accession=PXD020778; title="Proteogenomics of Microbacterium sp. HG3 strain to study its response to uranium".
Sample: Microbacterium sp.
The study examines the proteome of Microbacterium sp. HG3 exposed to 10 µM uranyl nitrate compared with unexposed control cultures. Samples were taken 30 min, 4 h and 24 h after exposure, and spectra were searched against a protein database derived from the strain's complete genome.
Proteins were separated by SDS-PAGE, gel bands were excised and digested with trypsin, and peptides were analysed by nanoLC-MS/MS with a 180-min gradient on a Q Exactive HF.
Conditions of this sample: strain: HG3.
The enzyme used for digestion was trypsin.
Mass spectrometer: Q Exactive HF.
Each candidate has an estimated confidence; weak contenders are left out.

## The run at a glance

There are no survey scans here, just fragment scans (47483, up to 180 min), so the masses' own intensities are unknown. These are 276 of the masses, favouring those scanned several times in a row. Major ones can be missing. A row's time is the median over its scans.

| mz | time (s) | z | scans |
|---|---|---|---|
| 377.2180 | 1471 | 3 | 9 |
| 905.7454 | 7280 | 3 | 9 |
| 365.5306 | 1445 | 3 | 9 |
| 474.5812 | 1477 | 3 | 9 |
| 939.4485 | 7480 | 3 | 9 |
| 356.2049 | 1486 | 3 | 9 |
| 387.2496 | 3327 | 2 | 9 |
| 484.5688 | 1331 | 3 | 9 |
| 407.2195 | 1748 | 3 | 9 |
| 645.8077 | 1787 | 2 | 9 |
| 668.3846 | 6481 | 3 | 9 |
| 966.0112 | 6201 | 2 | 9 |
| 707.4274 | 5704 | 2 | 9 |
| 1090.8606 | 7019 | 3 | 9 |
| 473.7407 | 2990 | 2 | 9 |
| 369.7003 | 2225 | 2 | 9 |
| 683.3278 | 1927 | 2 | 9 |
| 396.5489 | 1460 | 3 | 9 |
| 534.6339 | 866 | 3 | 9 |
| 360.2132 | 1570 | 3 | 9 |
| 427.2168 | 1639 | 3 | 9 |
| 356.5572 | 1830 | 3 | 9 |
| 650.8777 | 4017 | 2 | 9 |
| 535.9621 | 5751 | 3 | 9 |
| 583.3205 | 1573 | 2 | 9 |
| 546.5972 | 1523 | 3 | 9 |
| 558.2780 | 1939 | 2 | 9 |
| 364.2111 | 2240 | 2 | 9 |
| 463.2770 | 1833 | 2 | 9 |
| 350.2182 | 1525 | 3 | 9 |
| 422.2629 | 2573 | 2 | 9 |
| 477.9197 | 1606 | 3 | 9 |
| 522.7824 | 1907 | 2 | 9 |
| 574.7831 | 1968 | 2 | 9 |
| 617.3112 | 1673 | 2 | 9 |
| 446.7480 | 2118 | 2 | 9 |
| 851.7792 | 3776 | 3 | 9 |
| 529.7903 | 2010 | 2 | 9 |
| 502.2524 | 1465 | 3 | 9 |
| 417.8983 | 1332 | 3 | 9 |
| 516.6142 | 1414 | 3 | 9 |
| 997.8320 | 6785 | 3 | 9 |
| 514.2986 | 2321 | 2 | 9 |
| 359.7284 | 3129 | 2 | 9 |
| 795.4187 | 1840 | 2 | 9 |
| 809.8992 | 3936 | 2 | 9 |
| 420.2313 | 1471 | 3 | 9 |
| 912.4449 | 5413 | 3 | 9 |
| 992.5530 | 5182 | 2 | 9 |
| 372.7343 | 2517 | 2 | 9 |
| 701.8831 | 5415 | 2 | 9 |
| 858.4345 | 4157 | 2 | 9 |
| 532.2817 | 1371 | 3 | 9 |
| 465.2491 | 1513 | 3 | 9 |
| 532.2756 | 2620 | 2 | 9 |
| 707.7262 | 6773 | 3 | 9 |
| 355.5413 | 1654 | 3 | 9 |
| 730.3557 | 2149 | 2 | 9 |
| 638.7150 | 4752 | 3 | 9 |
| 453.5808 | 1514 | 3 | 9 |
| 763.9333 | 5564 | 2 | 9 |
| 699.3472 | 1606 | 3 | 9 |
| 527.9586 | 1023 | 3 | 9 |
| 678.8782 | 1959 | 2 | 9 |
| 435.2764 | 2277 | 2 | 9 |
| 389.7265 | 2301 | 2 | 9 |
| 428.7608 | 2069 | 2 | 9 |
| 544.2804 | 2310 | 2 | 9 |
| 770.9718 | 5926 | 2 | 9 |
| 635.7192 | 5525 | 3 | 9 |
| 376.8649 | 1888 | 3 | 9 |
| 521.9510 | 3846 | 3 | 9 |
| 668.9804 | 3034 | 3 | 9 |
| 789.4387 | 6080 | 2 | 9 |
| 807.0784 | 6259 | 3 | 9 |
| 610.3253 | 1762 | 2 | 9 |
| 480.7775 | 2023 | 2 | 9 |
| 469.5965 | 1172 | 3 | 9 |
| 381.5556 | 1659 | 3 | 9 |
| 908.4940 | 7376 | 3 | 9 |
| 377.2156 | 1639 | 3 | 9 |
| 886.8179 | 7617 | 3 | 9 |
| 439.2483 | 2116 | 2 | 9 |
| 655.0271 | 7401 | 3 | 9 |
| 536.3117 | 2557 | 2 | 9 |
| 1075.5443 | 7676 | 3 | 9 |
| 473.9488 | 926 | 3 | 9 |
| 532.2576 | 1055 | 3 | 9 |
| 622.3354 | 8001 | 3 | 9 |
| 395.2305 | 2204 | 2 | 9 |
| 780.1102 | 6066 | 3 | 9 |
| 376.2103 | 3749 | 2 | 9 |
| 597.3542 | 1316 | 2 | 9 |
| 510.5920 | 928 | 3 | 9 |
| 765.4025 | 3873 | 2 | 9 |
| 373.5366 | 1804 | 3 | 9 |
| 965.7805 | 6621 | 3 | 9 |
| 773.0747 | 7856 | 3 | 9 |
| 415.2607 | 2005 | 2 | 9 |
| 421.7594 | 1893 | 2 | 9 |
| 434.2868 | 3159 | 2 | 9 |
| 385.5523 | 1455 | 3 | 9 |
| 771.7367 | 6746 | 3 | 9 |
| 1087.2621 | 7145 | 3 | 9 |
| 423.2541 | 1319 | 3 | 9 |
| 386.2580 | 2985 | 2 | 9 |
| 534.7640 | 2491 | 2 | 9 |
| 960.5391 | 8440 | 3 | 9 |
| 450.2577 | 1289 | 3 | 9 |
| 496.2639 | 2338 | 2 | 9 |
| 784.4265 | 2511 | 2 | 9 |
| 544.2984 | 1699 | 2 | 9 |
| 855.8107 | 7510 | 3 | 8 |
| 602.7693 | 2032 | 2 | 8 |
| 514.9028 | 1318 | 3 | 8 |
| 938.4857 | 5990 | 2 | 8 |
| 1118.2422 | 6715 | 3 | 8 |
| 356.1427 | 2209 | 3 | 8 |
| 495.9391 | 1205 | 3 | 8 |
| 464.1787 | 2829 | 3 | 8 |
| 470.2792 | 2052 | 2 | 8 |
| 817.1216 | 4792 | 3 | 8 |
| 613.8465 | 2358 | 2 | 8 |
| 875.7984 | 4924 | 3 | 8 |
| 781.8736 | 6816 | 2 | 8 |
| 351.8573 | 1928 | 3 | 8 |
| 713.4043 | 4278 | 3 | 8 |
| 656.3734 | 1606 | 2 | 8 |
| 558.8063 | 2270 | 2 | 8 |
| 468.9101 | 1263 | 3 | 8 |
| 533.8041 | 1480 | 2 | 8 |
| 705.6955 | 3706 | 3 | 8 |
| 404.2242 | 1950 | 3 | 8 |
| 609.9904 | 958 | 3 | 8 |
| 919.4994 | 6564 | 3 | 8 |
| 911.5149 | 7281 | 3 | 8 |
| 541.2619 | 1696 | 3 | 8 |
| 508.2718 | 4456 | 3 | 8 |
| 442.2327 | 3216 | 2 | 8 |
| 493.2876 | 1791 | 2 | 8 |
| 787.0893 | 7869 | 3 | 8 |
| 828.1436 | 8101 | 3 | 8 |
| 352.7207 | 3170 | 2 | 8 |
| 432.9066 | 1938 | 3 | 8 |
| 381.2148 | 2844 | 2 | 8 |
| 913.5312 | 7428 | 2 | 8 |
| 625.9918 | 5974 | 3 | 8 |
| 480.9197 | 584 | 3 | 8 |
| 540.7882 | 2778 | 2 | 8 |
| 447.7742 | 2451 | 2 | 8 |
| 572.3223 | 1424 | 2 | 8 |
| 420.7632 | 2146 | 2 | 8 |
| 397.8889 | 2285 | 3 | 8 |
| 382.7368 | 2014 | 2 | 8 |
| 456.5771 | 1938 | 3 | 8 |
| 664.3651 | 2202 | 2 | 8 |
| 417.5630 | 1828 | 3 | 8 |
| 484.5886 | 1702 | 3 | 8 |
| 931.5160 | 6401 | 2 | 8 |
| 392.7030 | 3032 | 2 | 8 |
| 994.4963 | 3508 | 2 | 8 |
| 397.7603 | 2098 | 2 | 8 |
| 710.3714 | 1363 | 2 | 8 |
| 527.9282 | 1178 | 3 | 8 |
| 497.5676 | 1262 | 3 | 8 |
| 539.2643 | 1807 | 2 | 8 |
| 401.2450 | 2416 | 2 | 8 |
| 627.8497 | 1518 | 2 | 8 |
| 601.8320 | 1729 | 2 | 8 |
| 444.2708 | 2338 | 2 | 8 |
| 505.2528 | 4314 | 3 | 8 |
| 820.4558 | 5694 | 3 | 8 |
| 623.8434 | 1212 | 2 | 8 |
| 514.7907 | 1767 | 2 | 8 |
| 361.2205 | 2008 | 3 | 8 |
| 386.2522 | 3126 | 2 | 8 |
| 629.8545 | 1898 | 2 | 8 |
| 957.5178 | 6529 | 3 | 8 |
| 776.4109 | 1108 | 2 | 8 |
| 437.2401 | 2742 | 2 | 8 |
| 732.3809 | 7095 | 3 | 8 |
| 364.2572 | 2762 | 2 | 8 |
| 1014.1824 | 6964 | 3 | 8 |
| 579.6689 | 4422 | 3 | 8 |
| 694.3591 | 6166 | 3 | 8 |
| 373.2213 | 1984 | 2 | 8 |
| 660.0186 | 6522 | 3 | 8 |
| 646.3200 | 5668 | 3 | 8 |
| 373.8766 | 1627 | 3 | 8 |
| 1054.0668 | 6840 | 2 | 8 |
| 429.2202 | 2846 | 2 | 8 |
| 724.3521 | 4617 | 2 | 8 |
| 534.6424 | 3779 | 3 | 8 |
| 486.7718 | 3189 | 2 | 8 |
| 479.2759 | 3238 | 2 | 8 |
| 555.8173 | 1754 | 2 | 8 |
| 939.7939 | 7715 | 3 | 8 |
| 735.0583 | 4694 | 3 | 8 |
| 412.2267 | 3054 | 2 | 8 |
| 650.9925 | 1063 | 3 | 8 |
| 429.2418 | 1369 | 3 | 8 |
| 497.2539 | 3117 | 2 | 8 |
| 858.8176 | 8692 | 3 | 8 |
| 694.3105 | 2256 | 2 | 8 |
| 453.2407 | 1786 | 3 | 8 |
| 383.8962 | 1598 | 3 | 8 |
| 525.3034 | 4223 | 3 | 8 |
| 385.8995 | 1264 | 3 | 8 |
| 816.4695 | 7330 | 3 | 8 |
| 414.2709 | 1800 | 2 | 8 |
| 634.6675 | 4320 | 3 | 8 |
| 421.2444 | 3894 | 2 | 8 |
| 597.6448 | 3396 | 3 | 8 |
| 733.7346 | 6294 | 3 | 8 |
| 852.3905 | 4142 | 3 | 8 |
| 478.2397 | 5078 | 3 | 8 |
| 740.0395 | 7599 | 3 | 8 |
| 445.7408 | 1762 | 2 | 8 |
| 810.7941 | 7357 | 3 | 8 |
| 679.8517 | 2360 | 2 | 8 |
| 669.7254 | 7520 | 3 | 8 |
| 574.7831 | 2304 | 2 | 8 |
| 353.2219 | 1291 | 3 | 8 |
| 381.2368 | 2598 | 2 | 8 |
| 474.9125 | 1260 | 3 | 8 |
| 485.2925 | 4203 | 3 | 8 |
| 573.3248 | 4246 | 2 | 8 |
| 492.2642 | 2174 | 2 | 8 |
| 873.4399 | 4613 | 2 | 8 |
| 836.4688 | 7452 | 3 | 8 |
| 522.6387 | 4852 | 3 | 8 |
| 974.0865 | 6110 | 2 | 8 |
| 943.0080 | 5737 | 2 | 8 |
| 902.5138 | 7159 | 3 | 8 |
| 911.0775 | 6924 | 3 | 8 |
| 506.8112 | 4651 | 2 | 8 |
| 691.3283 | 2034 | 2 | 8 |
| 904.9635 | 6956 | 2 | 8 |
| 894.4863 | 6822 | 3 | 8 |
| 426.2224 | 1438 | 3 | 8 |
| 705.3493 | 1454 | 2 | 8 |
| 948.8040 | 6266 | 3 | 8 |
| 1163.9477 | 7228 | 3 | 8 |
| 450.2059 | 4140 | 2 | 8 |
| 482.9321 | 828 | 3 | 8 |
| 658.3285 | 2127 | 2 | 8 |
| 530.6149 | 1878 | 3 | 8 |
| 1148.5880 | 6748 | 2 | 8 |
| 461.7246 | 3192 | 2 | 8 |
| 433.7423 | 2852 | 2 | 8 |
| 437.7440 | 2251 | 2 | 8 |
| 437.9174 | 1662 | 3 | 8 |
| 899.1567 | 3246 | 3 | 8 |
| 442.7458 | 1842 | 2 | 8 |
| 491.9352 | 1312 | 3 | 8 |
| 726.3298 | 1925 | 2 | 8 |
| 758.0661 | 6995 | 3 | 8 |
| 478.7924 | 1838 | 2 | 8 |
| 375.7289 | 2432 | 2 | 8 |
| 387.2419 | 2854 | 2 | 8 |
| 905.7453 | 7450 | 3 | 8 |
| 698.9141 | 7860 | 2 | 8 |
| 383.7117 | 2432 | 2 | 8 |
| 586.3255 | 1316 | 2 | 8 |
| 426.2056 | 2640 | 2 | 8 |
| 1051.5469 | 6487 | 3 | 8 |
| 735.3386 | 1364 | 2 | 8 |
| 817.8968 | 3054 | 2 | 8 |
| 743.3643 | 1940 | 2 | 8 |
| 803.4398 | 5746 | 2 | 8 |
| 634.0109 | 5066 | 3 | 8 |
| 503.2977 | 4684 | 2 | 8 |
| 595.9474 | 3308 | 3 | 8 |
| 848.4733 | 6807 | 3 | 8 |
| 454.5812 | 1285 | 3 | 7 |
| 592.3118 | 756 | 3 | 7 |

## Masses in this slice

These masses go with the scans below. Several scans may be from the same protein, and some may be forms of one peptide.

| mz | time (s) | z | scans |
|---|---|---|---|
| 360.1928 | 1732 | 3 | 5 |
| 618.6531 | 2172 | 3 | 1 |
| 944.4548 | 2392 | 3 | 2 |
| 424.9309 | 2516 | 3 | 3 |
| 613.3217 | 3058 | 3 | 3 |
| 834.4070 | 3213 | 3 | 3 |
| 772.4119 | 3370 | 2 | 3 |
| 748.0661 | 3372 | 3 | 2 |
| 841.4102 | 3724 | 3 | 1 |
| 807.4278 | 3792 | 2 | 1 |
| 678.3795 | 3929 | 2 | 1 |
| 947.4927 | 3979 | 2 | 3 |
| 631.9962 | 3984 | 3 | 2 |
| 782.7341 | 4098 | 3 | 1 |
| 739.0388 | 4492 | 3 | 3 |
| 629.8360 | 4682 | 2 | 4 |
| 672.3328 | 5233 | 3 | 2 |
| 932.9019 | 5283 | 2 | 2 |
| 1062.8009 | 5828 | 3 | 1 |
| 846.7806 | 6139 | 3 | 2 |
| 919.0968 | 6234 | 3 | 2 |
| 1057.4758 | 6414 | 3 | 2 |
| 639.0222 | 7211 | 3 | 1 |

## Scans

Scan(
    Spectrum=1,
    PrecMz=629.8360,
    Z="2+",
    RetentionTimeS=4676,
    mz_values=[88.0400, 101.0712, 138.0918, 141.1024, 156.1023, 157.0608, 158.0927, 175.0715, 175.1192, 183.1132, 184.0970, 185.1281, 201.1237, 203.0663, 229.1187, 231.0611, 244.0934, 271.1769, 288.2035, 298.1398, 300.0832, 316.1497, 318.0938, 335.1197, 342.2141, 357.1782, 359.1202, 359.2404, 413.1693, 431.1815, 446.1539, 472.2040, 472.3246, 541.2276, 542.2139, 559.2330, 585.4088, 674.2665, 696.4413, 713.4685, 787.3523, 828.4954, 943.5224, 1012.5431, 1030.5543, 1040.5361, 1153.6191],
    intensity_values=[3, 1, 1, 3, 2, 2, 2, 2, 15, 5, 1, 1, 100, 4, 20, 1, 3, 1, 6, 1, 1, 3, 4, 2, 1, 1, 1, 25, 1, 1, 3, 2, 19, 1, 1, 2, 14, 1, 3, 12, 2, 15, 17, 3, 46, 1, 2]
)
Sequence: DLSDDQLIALR (firm)
From: 30S ribosomal protein S13 (rpsM, A0ACD4B4K8, Microbacterium maritypicum)
Annotation:
  88.0400 a1
  101.0712 immonium Q
  158.0927 y1-NH3
  175.0715 internal SD-CO
  175.1192 y1
  185.1281 internal IA
  201.1237 a2
  203.0663 internal SD
  229.1187 b2
  231.0611 internal DD
  244.0934 internal DQ
  271.1769 y2-NH3
  288.2035 y2
  298.1398 b3-H2O
  300.0832 internal SDD-H2O
  316.1497 b3
  318.0938 internal SDD
  342.2141 y3-NH3
  357.1782 internal DQL
  359.1202 internal DDQ
  359.2404 y3
  413.1693 b4-H2O
  431.1815 b4
  446.1539 internal SDDQ
  472.2040 internal DDQL
  472.3246 y4
  585.4088 y5
  674.2665 b6
  696.4413 y6-NH3
  713.4685 y6
  787.3523 b7
  828.4954 y7
  943.5224 y8
  1012.5431 y9-H2O
  1030.5543 y9

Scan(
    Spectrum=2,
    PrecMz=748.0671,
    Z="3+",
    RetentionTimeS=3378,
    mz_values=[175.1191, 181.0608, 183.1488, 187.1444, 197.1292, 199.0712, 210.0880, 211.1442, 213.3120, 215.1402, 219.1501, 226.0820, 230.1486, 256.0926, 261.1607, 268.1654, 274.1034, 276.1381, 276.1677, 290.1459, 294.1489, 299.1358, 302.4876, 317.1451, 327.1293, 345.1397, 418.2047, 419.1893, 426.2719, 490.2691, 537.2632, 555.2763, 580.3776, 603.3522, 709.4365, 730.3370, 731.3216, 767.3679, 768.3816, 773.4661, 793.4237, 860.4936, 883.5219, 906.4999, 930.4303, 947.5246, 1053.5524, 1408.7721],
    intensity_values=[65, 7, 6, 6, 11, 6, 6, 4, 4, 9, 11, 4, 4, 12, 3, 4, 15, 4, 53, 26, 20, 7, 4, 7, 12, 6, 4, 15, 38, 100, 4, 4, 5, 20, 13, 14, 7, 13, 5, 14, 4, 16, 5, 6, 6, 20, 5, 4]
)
Sequence: ESGAPIKQIENQSSGIIPVM[Oxidation]K (firm)
From: Ribonucleoside-diphosphate reductase (nrdE, A0AAJ5VEI5, Microbacterium maritypicum)
Annotation:
  183.1488 internal PI-CO
  197.1292 internal PV
  199.0712 b2-H2O
  211.1442 internal PI
  230.1486 y2-CH4SO
  256.0926 b3-H2O
  274.1034 b3
  276.1381 y2-H2O
  294.1489 y2
  317.1451 a4
  327.1293 b4-H2O
  345.1397 b4
  426.2719 y4-CH4SO
  490.2691 y4
  537.2632 b6-H2O
  555.2763 b6
  580.3776 internal PIKQI
  603.3522 y5
  773.4661 y7
  793.4237 b8-H2O
  860.4936 y8
  883.5219 y9-CH4SO
  906.4999 b9-H2O
  947.5246 y9
  1053.5524 b10

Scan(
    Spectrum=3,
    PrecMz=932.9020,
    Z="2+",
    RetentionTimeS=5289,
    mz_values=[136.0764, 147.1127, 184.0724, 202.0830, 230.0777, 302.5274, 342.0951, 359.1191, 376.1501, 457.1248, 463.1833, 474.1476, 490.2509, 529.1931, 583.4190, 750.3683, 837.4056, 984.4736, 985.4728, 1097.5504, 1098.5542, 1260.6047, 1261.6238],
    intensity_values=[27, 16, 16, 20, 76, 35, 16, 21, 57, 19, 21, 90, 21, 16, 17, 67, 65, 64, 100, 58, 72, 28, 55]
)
Sequence: NDEDMYLFSPYDVEK (firm)
From: Ribonucleoside-diphosphate reductase (nrdE, A0AAJ5VEI5, Microbacterium maritypicum)
Annotation:
  136.0764 immonium Y
  147.1127 y1
  202.0830 a2
  230.0777 b2
  342.0951 b3-NH3
  359.1191 b3
  376.1501 internal PYD
  457.1248 b4-NH3
  463.1833 internal SPYD
  474.1476 b4
  490.2509 y4
  750.3683 y6
  837.4056 y7
  984.4736 y8
  1097.5504 y9
  1098.5542 y9 M+1
  1260.6047 y10

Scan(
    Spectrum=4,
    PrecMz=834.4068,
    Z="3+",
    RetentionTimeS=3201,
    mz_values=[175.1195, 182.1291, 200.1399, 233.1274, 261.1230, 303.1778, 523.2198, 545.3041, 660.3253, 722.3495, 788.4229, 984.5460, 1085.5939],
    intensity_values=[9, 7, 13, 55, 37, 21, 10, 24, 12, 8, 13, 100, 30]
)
Sequence: KAPYFDGM[Oxidation]TM[Oxidation]ELTPVKDIEGAR (good)
Annotation:
  175.1195 y1
  182.1291 b2-H2O
  200.1399 b2
  233.1274 internal PY-CO
  261.1230 internal PY
  303.1778 y3
  523.2198 internal PYFD
  545.3041 y5
  660.3253 y6
  722.3495 b6
  788.4229 y7
  984.5460 y9
  1085.5939 y10

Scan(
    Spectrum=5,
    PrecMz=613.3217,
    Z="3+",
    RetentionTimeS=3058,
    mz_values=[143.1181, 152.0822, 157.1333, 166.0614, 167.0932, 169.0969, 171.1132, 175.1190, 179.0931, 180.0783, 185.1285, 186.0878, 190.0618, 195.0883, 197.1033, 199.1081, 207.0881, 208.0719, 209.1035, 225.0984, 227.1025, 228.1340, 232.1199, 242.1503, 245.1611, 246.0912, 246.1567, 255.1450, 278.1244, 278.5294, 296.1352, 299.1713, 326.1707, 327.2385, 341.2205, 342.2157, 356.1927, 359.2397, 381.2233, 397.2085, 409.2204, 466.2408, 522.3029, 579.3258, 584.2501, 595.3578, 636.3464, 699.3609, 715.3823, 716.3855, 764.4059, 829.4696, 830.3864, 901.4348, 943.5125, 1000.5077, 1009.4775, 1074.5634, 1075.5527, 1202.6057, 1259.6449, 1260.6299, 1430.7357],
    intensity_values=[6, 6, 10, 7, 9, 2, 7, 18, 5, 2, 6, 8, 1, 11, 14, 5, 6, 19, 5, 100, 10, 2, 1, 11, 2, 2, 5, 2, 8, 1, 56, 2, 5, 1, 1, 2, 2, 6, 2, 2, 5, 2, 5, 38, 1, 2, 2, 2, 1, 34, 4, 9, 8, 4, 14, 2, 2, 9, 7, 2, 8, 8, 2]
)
Sequence: SHAIGLGQMNLHGYLAR (firm)
From: Ribonucleoside-diphosphate reductase (nrdE, A0AAJ5VEI5, Microbacterium maritypicum)
Annotation:
  143.1181 internal IG-CO
  157.1333 internal AI-CO
  167.0932 internal HG-CO
  171.1132 internal IG
  175.1190 y1
  185.1285 internal AI
  186.0878 internal GQ
  195.0883 internal HG
  197.1033 a2
  207.0881 b2-H2O
  209.1035 internal HA
  225.0984 b2
  228.1340 internal NL
  242.1503 internal AIG
  246.0912 internal MN
  246.1567 y2
  278.1244 b3-H2O
  296.1352 b3
  299.1713 internal LGQ
  341.2205 internal IGLG
  342.2157 y3-NH3
  356.1927 internal GLGQ
  359.2397 y3
  381.2233 a4
  409.2204 b4
  466.2408 b5
  522.3029 y4
  579.3258 b6
  636.3464 b7
  699.3609 y6-NH3
  716.3855 y6
  764.4059 b8
  829.4696 y7
  943.5125 y8
  1202.6057 y10

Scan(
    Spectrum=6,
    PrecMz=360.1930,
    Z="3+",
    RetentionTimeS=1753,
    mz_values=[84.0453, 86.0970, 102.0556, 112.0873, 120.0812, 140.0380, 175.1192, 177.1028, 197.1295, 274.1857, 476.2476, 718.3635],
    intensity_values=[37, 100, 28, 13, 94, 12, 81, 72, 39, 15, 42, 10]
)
Sequence: GFRLEDSVR (firm)
Annotation:
  84.0453 immonium E-H2O
  86.0970 immonium L/I
  102.0556 immonium E
  112.0873 immonium R-NH3
  120.0812 immonium F
  175.1192 y1
  177.1028 a2
  274.1857 y2
  476.2476 y4
  718.3635 b6

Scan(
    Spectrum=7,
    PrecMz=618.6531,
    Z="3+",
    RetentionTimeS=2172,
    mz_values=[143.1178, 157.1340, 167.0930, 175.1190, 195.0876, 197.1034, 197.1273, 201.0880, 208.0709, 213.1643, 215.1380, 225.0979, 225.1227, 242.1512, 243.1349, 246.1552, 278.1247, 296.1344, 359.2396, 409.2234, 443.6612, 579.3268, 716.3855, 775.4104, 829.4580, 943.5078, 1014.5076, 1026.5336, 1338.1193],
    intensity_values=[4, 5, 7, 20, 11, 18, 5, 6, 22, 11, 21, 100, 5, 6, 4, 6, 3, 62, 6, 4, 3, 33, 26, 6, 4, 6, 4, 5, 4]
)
Relative to scan 5, the neutral mass is about 15.99 Da heavier. Recurring here: that scan's b4, b6, y1, y2, y3, y6, y7 and y8.
Sequence: SHAIGLGQM[Oxidation]NLHGYLAR (firm)
From: Ribonucleoside-diphosphate reductase (nrdE, A0AAJ5VEI5, Microbacterium maritypicum)
Annotation:
  167.0930 internal HG-CO
  175.1190 y1
  195.0876 internal HG
  197.1034 a2
  225.0979 b2
  242.1512 internal AIG
  246.1552 y2
  278.1247 b3-H2O
  296.1344 b3
  359.2396 y3
  409.2234 b4
  579.3268 b6
  716.3855 y6
  829.4580 y7
  943.5078 y8

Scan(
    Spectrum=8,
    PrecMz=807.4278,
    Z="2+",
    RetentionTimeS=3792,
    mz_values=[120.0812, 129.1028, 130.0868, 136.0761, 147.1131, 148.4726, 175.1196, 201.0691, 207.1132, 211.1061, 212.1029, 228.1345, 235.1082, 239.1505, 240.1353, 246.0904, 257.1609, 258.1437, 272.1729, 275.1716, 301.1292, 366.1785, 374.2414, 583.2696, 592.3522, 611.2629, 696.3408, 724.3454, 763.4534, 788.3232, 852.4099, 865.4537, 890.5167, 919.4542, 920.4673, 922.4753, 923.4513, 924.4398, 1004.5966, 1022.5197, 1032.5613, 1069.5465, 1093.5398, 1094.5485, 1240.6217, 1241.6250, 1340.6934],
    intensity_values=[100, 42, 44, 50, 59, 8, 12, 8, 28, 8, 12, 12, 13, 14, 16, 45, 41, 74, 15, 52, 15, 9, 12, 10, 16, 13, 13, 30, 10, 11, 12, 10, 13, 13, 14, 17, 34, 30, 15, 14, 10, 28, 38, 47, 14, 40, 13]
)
Sequence: MNLDHLQAVAFVQK (firm)
From: Triosephosphate isomerase (tpiA, A0AAJ5VDT3, Microbacterium maritypicum)
Annotation:
  120.0812 immonium F
  129.1028 y1-H2O
  130.0868 y1-NH3
  147.1131 y1
  228.1345 internal NL
  246.0904 b2
  257.1609 y2-H2O
  258.1437 y2-NH3
  275.1716 y2
  366.1785 internal LDH
  374.2414 y3
  583.2696 a5
  592.3522 y5
  611.2629 b5
  724.3454 b6
  852.4099 b7
  890.5167 y8
  923.4513 b8
  1022.5197 b9
  1093.5398 b10
  1094.5485 b10 M+1
  1240.6217 b11

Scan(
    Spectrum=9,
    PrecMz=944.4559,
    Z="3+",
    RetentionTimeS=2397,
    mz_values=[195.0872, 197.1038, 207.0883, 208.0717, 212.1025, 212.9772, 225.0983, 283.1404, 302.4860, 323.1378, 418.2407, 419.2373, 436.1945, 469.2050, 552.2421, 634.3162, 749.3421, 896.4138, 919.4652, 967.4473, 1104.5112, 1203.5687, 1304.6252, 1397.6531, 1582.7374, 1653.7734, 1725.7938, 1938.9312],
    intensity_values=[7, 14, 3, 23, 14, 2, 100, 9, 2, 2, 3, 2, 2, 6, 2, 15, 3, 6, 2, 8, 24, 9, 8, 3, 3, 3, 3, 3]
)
Sequence: SHPNAGETVTLAANAGHVHAFDSESGVR (firm)
Annotation:
  195.0872 internal GH
  197.1038 a2
  207.0883 b2-H2O
  212.1025 internal PN
  225.0983 b2
  283.1404 internal PNA
  418.2407 y4
  436.1945 b4
  469.2050 internal PNAGE
  634.3162 y6
  749.3421 y7
  896.4138 y8
  967.4473 y9
  1104.5112 y10
  1203.5687 y11
  1397.6531 y13
  1582.7374 y15
  1653.7734 y16
  1938.9312 y19

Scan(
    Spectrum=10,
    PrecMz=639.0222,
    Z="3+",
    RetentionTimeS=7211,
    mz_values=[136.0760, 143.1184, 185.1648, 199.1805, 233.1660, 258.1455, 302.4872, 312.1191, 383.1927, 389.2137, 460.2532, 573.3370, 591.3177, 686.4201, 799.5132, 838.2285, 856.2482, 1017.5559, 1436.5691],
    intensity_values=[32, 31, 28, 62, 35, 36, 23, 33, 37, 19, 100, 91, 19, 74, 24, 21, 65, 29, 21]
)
Sequence: unassigned

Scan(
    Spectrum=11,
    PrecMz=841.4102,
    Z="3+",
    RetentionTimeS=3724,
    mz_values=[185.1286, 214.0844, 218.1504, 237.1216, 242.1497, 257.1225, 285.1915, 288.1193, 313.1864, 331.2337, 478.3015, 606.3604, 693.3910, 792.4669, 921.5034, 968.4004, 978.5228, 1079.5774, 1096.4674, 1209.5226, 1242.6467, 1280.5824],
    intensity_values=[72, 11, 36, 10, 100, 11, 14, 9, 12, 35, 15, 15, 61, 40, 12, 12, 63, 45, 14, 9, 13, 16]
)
Sequence: ALGAQDVSAHDSGAYTGEVSGAFLAK (firm)
From: Triosephosphate isomerase (tpiA, A0AAJ5VDT3, Microbacterium maritypicum)
Annotation:
  185.1286 b2
  218.1504 y2
  242.1497 b3
  257.1225 internal GAQ
  285.1915 a4
  288.1193 internal TGE
  313.1864 b4
  331.2337 y3
  478.3015 y4
  606.3604 y6
  693.3910 y7
  792.4669 y8
  921.5034 y9
  978.5228 y10
  1079.5774 y11
  1242.6467 y12
  1280.5824 b14

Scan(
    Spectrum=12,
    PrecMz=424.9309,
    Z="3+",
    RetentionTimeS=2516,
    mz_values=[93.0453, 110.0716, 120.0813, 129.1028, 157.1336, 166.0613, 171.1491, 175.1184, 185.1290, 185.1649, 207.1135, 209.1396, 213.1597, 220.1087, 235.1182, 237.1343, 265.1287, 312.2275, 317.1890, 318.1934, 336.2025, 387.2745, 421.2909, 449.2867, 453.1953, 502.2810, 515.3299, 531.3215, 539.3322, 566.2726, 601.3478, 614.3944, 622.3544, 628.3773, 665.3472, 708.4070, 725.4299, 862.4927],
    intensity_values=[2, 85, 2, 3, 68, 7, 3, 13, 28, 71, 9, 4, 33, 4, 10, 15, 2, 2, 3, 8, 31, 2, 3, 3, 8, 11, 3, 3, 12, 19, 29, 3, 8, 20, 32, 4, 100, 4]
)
Sequence: VLVVHPPTLAAR (firm)
Annotation:
  110.0716 immonium H
  157.1336 internal LA-CO
  175.1184 y1
  185.1290 internal LA
  185.1649 a2
  209.1396 internal VH-CO
  213.1597 b2
  235.1182 internal HP
  237.1343 internal VH
  312.2275 b3
  317.1890 y3
  336.2025 internal VVH
  449.2867 internal LVVH
  531.3215 y5
  628.3773 y6
  708.4070 y7-NH3
  725.4299 y7
  862.4927 y8

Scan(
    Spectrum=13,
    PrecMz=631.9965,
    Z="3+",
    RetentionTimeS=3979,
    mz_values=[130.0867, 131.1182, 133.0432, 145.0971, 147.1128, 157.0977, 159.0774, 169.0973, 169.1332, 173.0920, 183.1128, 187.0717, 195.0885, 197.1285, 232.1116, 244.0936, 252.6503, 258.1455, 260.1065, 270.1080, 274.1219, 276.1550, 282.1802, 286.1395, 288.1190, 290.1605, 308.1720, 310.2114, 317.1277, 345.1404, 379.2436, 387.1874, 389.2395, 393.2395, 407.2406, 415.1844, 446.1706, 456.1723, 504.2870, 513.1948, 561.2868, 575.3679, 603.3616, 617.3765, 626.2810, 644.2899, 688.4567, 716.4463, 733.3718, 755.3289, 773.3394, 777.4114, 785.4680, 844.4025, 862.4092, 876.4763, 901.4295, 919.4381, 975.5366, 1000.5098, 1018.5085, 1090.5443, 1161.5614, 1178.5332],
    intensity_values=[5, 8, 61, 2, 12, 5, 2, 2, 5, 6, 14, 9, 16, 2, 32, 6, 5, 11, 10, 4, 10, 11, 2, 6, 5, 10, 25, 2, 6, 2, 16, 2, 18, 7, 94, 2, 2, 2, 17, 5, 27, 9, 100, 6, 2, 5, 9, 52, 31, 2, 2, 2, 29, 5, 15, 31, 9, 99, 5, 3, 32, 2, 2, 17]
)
Sequence: HGLVPVIC[Carbamidomethyl]VGETAGDLEK (firm)
From: Triosephosphate isomerase (tpiA, A0AAJ5VDT3, Microbacterium maritypicum)
Annotation:
  130.0867 y1-NH3
  133.0432 immonium C(cam)
  145.0971 internal TA-CO
  147.1128 y1
  157.0977 internal VG
  159.0774 internal GE-CO
  169.1332 internal VP-CO
  173.0920 internal TA
  187.0717 internal GE
  195.0885 b2
  197.1285 internal VP
  232.1116 internal C[Carbamidomethyl]V-CO
  244.0936 internal AGD
  252.6503 b5++
  258.1455 y2-H2O
  260.1065 internal C[Carbamidomethyl]V
  270.1080 internal GET-H2O
  274.1219 internal IC[Carbamidomethyl]
  276.1550 y2
  286.1395 internal VGE
  288.1190 internal GET
  290.1605 b3-H2O
  308.1720 b3
  310.2114 internal LVP
  317.1277 internal C[Carbamidomethyl]VG
  345.1404 internal TAGD
  379.2436 a4
  387.1874 internal VGET
  389.2395 y3
  407.2406 b4
  415.1844 internal GDLE
  446.1706 internal C[Carbamidomethyl]VGE
  561.2868 y5
  575.3679 a6
  603.3616 b6
  716.4463 b7
  733.3718 y7
  844.4025 y8-H2O
  862.4092 y8
  876.4763 b8
  901.4295 y9-H2O
  919.4381 y9
  975.5366 b9
  1018.5085 y10
  1178.5332 y11

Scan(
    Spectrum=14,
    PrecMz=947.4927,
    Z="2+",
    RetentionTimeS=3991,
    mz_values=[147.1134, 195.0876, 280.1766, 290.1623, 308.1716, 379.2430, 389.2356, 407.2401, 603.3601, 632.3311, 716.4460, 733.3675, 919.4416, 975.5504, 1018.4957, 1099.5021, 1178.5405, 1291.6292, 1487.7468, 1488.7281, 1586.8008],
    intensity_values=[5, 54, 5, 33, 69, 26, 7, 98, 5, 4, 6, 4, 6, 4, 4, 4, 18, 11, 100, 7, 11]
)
Same neutral mass as scan 13, in a different charge state and at about the same time. Recurring here: that scan's b7, b9, y1, y3, y7, y9, y10 and y11.
Sequence: HGLVPVIC[Carbamidomethyl]VGETAGDLEK (firm)
From: Triosephosphate isomerase (tpiA, A0AAJ5VDT3, Microbacterium maritypicum)
Annotation:
  147.1134 y1
  195.0876 b2
  280.1766 a3
  290.1623 b3-H2O
  308.1716 b3
  379.2430 a4
  389.2356 y3
  407.2401 b4
  603.3601 b6
  632.3311 y6
  716.4460 b7
  733.3675 y7
  919.4416 y9
  975.5504 b9
  1018.4957 y10
  1178.5405 y11
  1291.6292 y12
  1487.7468 y14
  1586.8008 y15

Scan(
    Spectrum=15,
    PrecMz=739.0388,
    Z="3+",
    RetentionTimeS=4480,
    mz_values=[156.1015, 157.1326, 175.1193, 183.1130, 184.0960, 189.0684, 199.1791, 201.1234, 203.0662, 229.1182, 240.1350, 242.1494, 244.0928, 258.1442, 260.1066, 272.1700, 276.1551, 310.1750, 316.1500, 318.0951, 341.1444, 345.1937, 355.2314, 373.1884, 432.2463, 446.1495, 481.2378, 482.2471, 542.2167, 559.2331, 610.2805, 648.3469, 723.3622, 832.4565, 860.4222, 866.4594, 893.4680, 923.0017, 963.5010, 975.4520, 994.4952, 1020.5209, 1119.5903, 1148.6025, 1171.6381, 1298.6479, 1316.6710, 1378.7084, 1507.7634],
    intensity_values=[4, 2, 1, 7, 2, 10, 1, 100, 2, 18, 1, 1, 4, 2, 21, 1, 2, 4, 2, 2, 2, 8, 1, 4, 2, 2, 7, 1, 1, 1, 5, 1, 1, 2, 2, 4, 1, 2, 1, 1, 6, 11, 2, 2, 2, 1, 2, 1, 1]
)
Sequence: DLSDDQLIALRDHIEGNYK (good)
From: 30S ribosomal protein S13 (rpsM, A0ACD4B4K8, Microbacterium maritypicum)
Annotation:
  201.1234 a2
  203.0662 internal SD
  229.1182 b2
  242.1494 internal QL
  244.0928 internal DQ
  310.1750 y2
  316.1500 b3
  355.2314 internal QLI
  446.1495 internal SDDQ
  481.2378 y4
  610.2805 y5
  723.3622 y6
  860.4222 y7
  975.4520 y8
  1298.6479 y11-NH3
Likely also present: AGETVGMALTGFAPR/2 at m/z 739.38, with y1 175.1193, y2 272.1700, y6 648.3469, y9 963.5010, y10 1020.5209, y11 1119.5903

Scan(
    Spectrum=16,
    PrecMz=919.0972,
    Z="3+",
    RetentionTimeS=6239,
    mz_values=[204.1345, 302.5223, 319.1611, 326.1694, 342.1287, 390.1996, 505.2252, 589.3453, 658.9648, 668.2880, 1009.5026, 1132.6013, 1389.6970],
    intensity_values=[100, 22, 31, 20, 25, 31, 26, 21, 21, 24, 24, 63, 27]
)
Sequence: ANPSYEGLDYHALNAMLNLYDADGK (tentative)
From: Ribonucleoside-diphosphate reductase (nrdE, A0AAJ5VEI5, Microbacterium maritypicum) (or a close relative), if the peptide is right
Annotation:
  204.1345 y2
  319.1611 y3
  390.1996 y4
  505.2252 y5
  668.2880 y6

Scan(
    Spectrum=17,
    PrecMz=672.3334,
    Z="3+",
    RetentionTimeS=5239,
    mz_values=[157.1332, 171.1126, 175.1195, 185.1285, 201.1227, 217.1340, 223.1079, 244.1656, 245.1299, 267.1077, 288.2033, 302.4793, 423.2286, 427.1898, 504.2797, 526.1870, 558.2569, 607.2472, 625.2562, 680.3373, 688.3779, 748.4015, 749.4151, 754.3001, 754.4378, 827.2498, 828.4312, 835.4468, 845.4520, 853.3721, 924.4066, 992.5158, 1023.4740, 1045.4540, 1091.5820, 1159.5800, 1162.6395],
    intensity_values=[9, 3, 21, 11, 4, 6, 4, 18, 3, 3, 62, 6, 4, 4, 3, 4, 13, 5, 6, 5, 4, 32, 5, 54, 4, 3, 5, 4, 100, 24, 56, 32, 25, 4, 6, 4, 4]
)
Sequence: HEDGSVEVAVFPPFTDIR (firm)
From: Triosephosphate isomerase (tpiA, A0AAJ5VDT3, Microbacterium maritypicum)
Annotation:
  171.1126 internal VA
  175.1195 y1
  217.1340 internal FP-CO
  245.1299 internal FP
  267.1077 b2
  288.2033 y2
  423.2286 y7++
  427.1898 b8++
  504.2797 y4
  526.1870 b5
  558.2569 internal PPFTD
  607.2472 b6-H2O
  625.2562 b6
  748.4015 y6
  754.3001 b7
  828.4312 y7-NH3
  845.4520 y7
  853.3721 b8
  924.4066 b9
  992.5158 y8
  1023.4740 b10
  1091.5820 y9
  1162.6395 y10

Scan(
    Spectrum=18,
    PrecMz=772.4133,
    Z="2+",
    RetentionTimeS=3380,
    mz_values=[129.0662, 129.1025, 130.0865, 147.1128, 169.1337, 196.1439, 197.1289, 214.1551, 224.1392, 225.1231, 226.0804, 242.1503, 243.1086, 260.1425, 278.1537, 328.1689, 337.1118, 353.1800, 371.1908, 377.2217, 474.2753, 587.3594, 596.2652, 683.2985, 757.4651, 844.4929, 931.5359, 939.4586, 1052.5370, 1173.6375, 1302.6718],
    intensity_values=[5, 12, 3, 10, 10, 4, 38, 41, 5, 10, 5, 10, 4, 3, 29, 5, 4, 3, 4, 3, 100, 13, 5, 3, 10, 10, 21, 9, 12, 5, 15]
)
Sequence: QIENQSSGIIPVMK (firm)
From: Ribonucleoside-diphosphate reductase (nrdE, A0AAJ5VEI5, Microbacterium maritypicum)
Annotation:
  129.1025 y1-H2O
  130.0865 y1-NH3
  147.1128 y1
  169.1337 internal PV-CO
  197.1289 internal PV
  214.1551 a2
  224.1392 b2-H2O
  225.1231 b2-NH3
  242.1503 b2
  243.1086 internal NQ
  260.1425 y2-H2O
  278.1537 y2
  328.1689 internal PVM
  353.1800 b3-H2O
  371.1908 b3
  377.2217 y3
  474.2753 y4
  587.3594 y5
  596.2652 b5-NH3
  683.2985 b6-NH3
  757.4651 y7
  844.4929 y8
  931.5359 y9
  939.4586 b9-H2O
  1052.5370 b10-H2O
  1173.6375 y11
  1302.6718 y12

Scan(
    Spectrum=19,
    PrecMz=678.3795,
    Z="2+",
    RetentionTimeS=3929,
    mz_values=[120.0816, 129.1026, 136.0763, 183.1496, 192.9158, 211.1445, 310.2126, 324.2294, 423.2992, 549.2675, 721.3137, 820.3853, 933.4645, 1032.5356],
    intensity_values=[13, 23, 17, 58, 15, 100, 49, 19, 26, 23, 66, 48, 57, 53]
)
Sequence: LPIVLVGDGETSR (good); LPLVLVGDGETSR (speculative)
The sequence fits with Ile and with Leu.
Annotation for the leading candidate:
  183.1496 a2
  211.1445 b2
  310.2126 internal PIV
  324.2294 b3
  423.2992 b4
  549.2675 y5
  721.3137 y7
  820.3853 y8
  933.4645 y9
  1032.5356 y10

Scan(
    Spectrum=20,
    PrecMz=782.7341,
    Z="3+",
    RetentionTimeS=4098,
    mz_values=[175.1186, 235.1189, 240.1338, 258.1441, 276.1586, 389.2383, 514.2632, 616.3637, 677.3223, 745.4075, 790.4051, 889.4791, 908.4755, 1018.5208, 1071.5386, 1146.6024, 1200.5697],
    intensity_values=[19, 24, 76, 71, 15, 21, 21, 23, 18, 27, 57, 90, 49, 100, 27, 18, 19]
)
Sequence: ERLDYLVEKEYYEGAVIEK (firm)
From: Ribonucleoside-diphosphate reductase (nrdE, A0AAJ5VEI5, Microbacterium maritypicum)
Annotation:
  258.1441 y2-H2O
  276.1586 y2
  389.2383 y3
  514.2632 b4
  616.3637 y6
  677.3223 b5
  745.4075 y7
  790.4051 b6
  889.4791 b7
  908.4755 y8
  1018.5208 b8
  1071.5386 y9
  1146.6024 b9
  1200.5697 y10

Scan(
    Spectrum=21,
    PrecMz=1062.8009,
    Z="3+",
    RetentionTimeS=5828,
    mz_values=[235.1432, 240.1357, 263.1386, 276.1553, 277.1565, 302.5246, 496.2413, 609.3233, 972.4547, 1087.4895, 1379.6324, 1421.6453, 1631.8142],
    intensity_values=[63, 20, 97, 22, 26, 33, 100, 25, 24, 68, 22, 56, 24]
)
Sequence: VYYPAAFM[Oxidation]TNDNLEYYQDAYEIGYEK (tentative)
From: Ribonucleoside-diphosphate reductase (nrdE, A0AAJ5VEI5, Microbacterium maritypicum), if the peptide is right
Annotation:
  235.1432 a2
  240.1357 internal PAA
  263.1386 b2
  276.1553 y2
  496.2413 y4
  609.3233 y5
  972.4547 y8
  1087.4895 y9

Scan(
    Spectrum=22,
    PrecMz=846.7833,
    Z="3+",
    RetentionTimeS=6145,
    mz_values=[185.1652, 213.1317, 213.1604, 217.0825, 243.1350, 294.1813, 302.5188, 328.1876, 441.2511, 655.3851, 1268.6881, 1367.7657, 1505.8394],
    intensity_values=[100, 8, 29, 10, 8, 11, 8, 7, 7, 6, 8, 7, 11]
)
Sequence: VIDTYAAATQHVDQGLSLTLFFK (good)
From: Ribonucleoside-diphosphate reductase (nrdE, A0AAJ5VEI5, Microbacterium maritypicum)
Annotation:
  185.1652 a2
  213.1604 b2
  217.0825 internal DT
  294.1813 y2
  328.1876 b3
  441.2511 y3
  655.3851 y5
  1268.6881 y11
  1367.7657 y12

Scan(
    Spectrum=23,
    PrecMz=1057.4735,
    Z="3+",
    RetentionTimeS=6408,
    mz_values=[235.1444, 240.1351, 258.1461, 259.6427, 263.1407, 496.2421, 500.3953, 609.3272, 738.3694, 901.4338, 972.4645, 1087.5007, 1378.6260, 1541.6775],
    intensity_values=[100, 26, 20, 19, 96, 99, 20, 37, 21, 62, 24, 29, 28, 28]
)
Sequence: VYYPAAFMTNDNLEYYQDAYEIGYEK (good)
From: Ribonucleoside-diphosphate reductase (nrdE, A0AAJ5VEI5, Microbacterium maritypicum)
Annotation:
  235.1444 a2
  240.1351 internal PAA
  258.1461 y2-H2O
  263.1407 b2
  496.2421 y4
  609.3272 y5
  738.3694 y6
  901.4338 y7
  972.4645 y8
  1087.5007 y9
  1378.6260 y11
  1541.6775 y12

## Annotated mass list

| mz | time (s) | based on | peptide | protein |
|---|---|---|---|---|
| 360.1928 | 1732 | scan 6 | GFRLEDSVR | - |
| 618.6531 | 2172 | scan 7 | SHAIGLGQM[Oxidation]NLHGYLAR | nrdE |
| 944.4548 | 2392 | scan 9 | SHPNAGETVTLAANAGHVHAFDSESGVR | - |
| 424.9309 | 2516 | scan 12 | VLVVHPPTLAAR | - |
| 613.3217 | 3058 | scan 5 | SHAIGLGQMNLHGYLAR | nrdE |
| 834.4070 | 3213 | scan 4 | KAPYFDGM[Oxidation]TM[Oxidation]ELTPVKDIEGAR | - |
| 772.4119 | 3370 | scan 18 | QIENQSSGIIPVMK | nrdE |
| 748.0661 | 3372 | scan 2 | ESGAPIKQIENQSSGIIPVM[Oxidation]K | nrdE |
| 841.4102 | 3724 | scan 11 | ALGAQDVSAHDSGAYTGEVSGAFLAK | tpiA |
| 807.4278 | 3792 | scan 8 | MNLDHLQAVAFVQK | tpiA |
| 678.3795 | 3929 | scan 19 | LPIVLVGDGETSR | - |
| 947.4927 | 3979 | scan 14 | HGLVPVIC[Carbamidomethyl]VGETAGDLEK | tpiA |
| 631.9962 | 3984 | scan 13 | HGLVPVIC[Carbamidomethyl]VGETAGDLEK | tpiA |
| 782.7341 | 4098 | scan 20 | ERLDYLVEKEYYEGAVIEK | nrdE |
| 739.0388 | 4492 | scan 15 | DLSDDQLIALRDHIEGNYK | rpsM |
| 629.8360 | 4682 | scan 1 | DLSDDQLIALR | rpsM |
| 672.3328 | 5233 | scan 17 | HEDGSVEVAVFPPFTDIR | tpiA |
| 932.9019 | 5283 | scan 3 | NDEDMYLFSPYDVEK | nrdE |
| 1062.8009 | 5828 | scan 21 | VYYPAAFM[Oxidation]TNDNLEYYQDAYEIGYEK (uncertain) | nrdE, if the peptide is right |
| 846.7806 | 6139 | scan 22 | VIDTYAAATQHVDQGLSLTLFFK | nrdE |
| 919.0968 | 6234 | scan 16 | ANPSYEGLDYHALNAMLNLYDADGK (uncertain) | nrdE (or a close relative), if the peptide is right |
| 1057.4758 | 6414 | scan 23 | VYYPAAFMTNDNLEYYQDAYEIGYEK | nrdE |
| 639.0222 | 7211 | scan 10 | not assigned | - |

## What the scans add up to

- Scans 1 and 15: 2 peptides of 30S ribosomal protein S13 (rpsM, A0ACD4B4K8, Microbacterium maritypicum). These scans cover residues 47-65 of its 124 residues.
- Scans 2, 3, 5, 7, 18, 20, 22 and 23: 7 peptides of Ribonucleoside-diphosphate reductase (nrdE, A0AAJ5VEI5, Microbacterium maritypicum). These scans cover residues 63-81, 218-238, 304-318, 466-482 and 620-668 of its 714 residues. Scans 16 and 21 may belong here too.
- Scans 8, 11, 13, 14 and 17: 4 peptides of Triosephosphate isomerase (tpiA, A0AAJ5VDT3, Microbacterium maritypicum). These scans cover residues 16-29, 39-56, 70-95 and 129-146 of its 263 residues.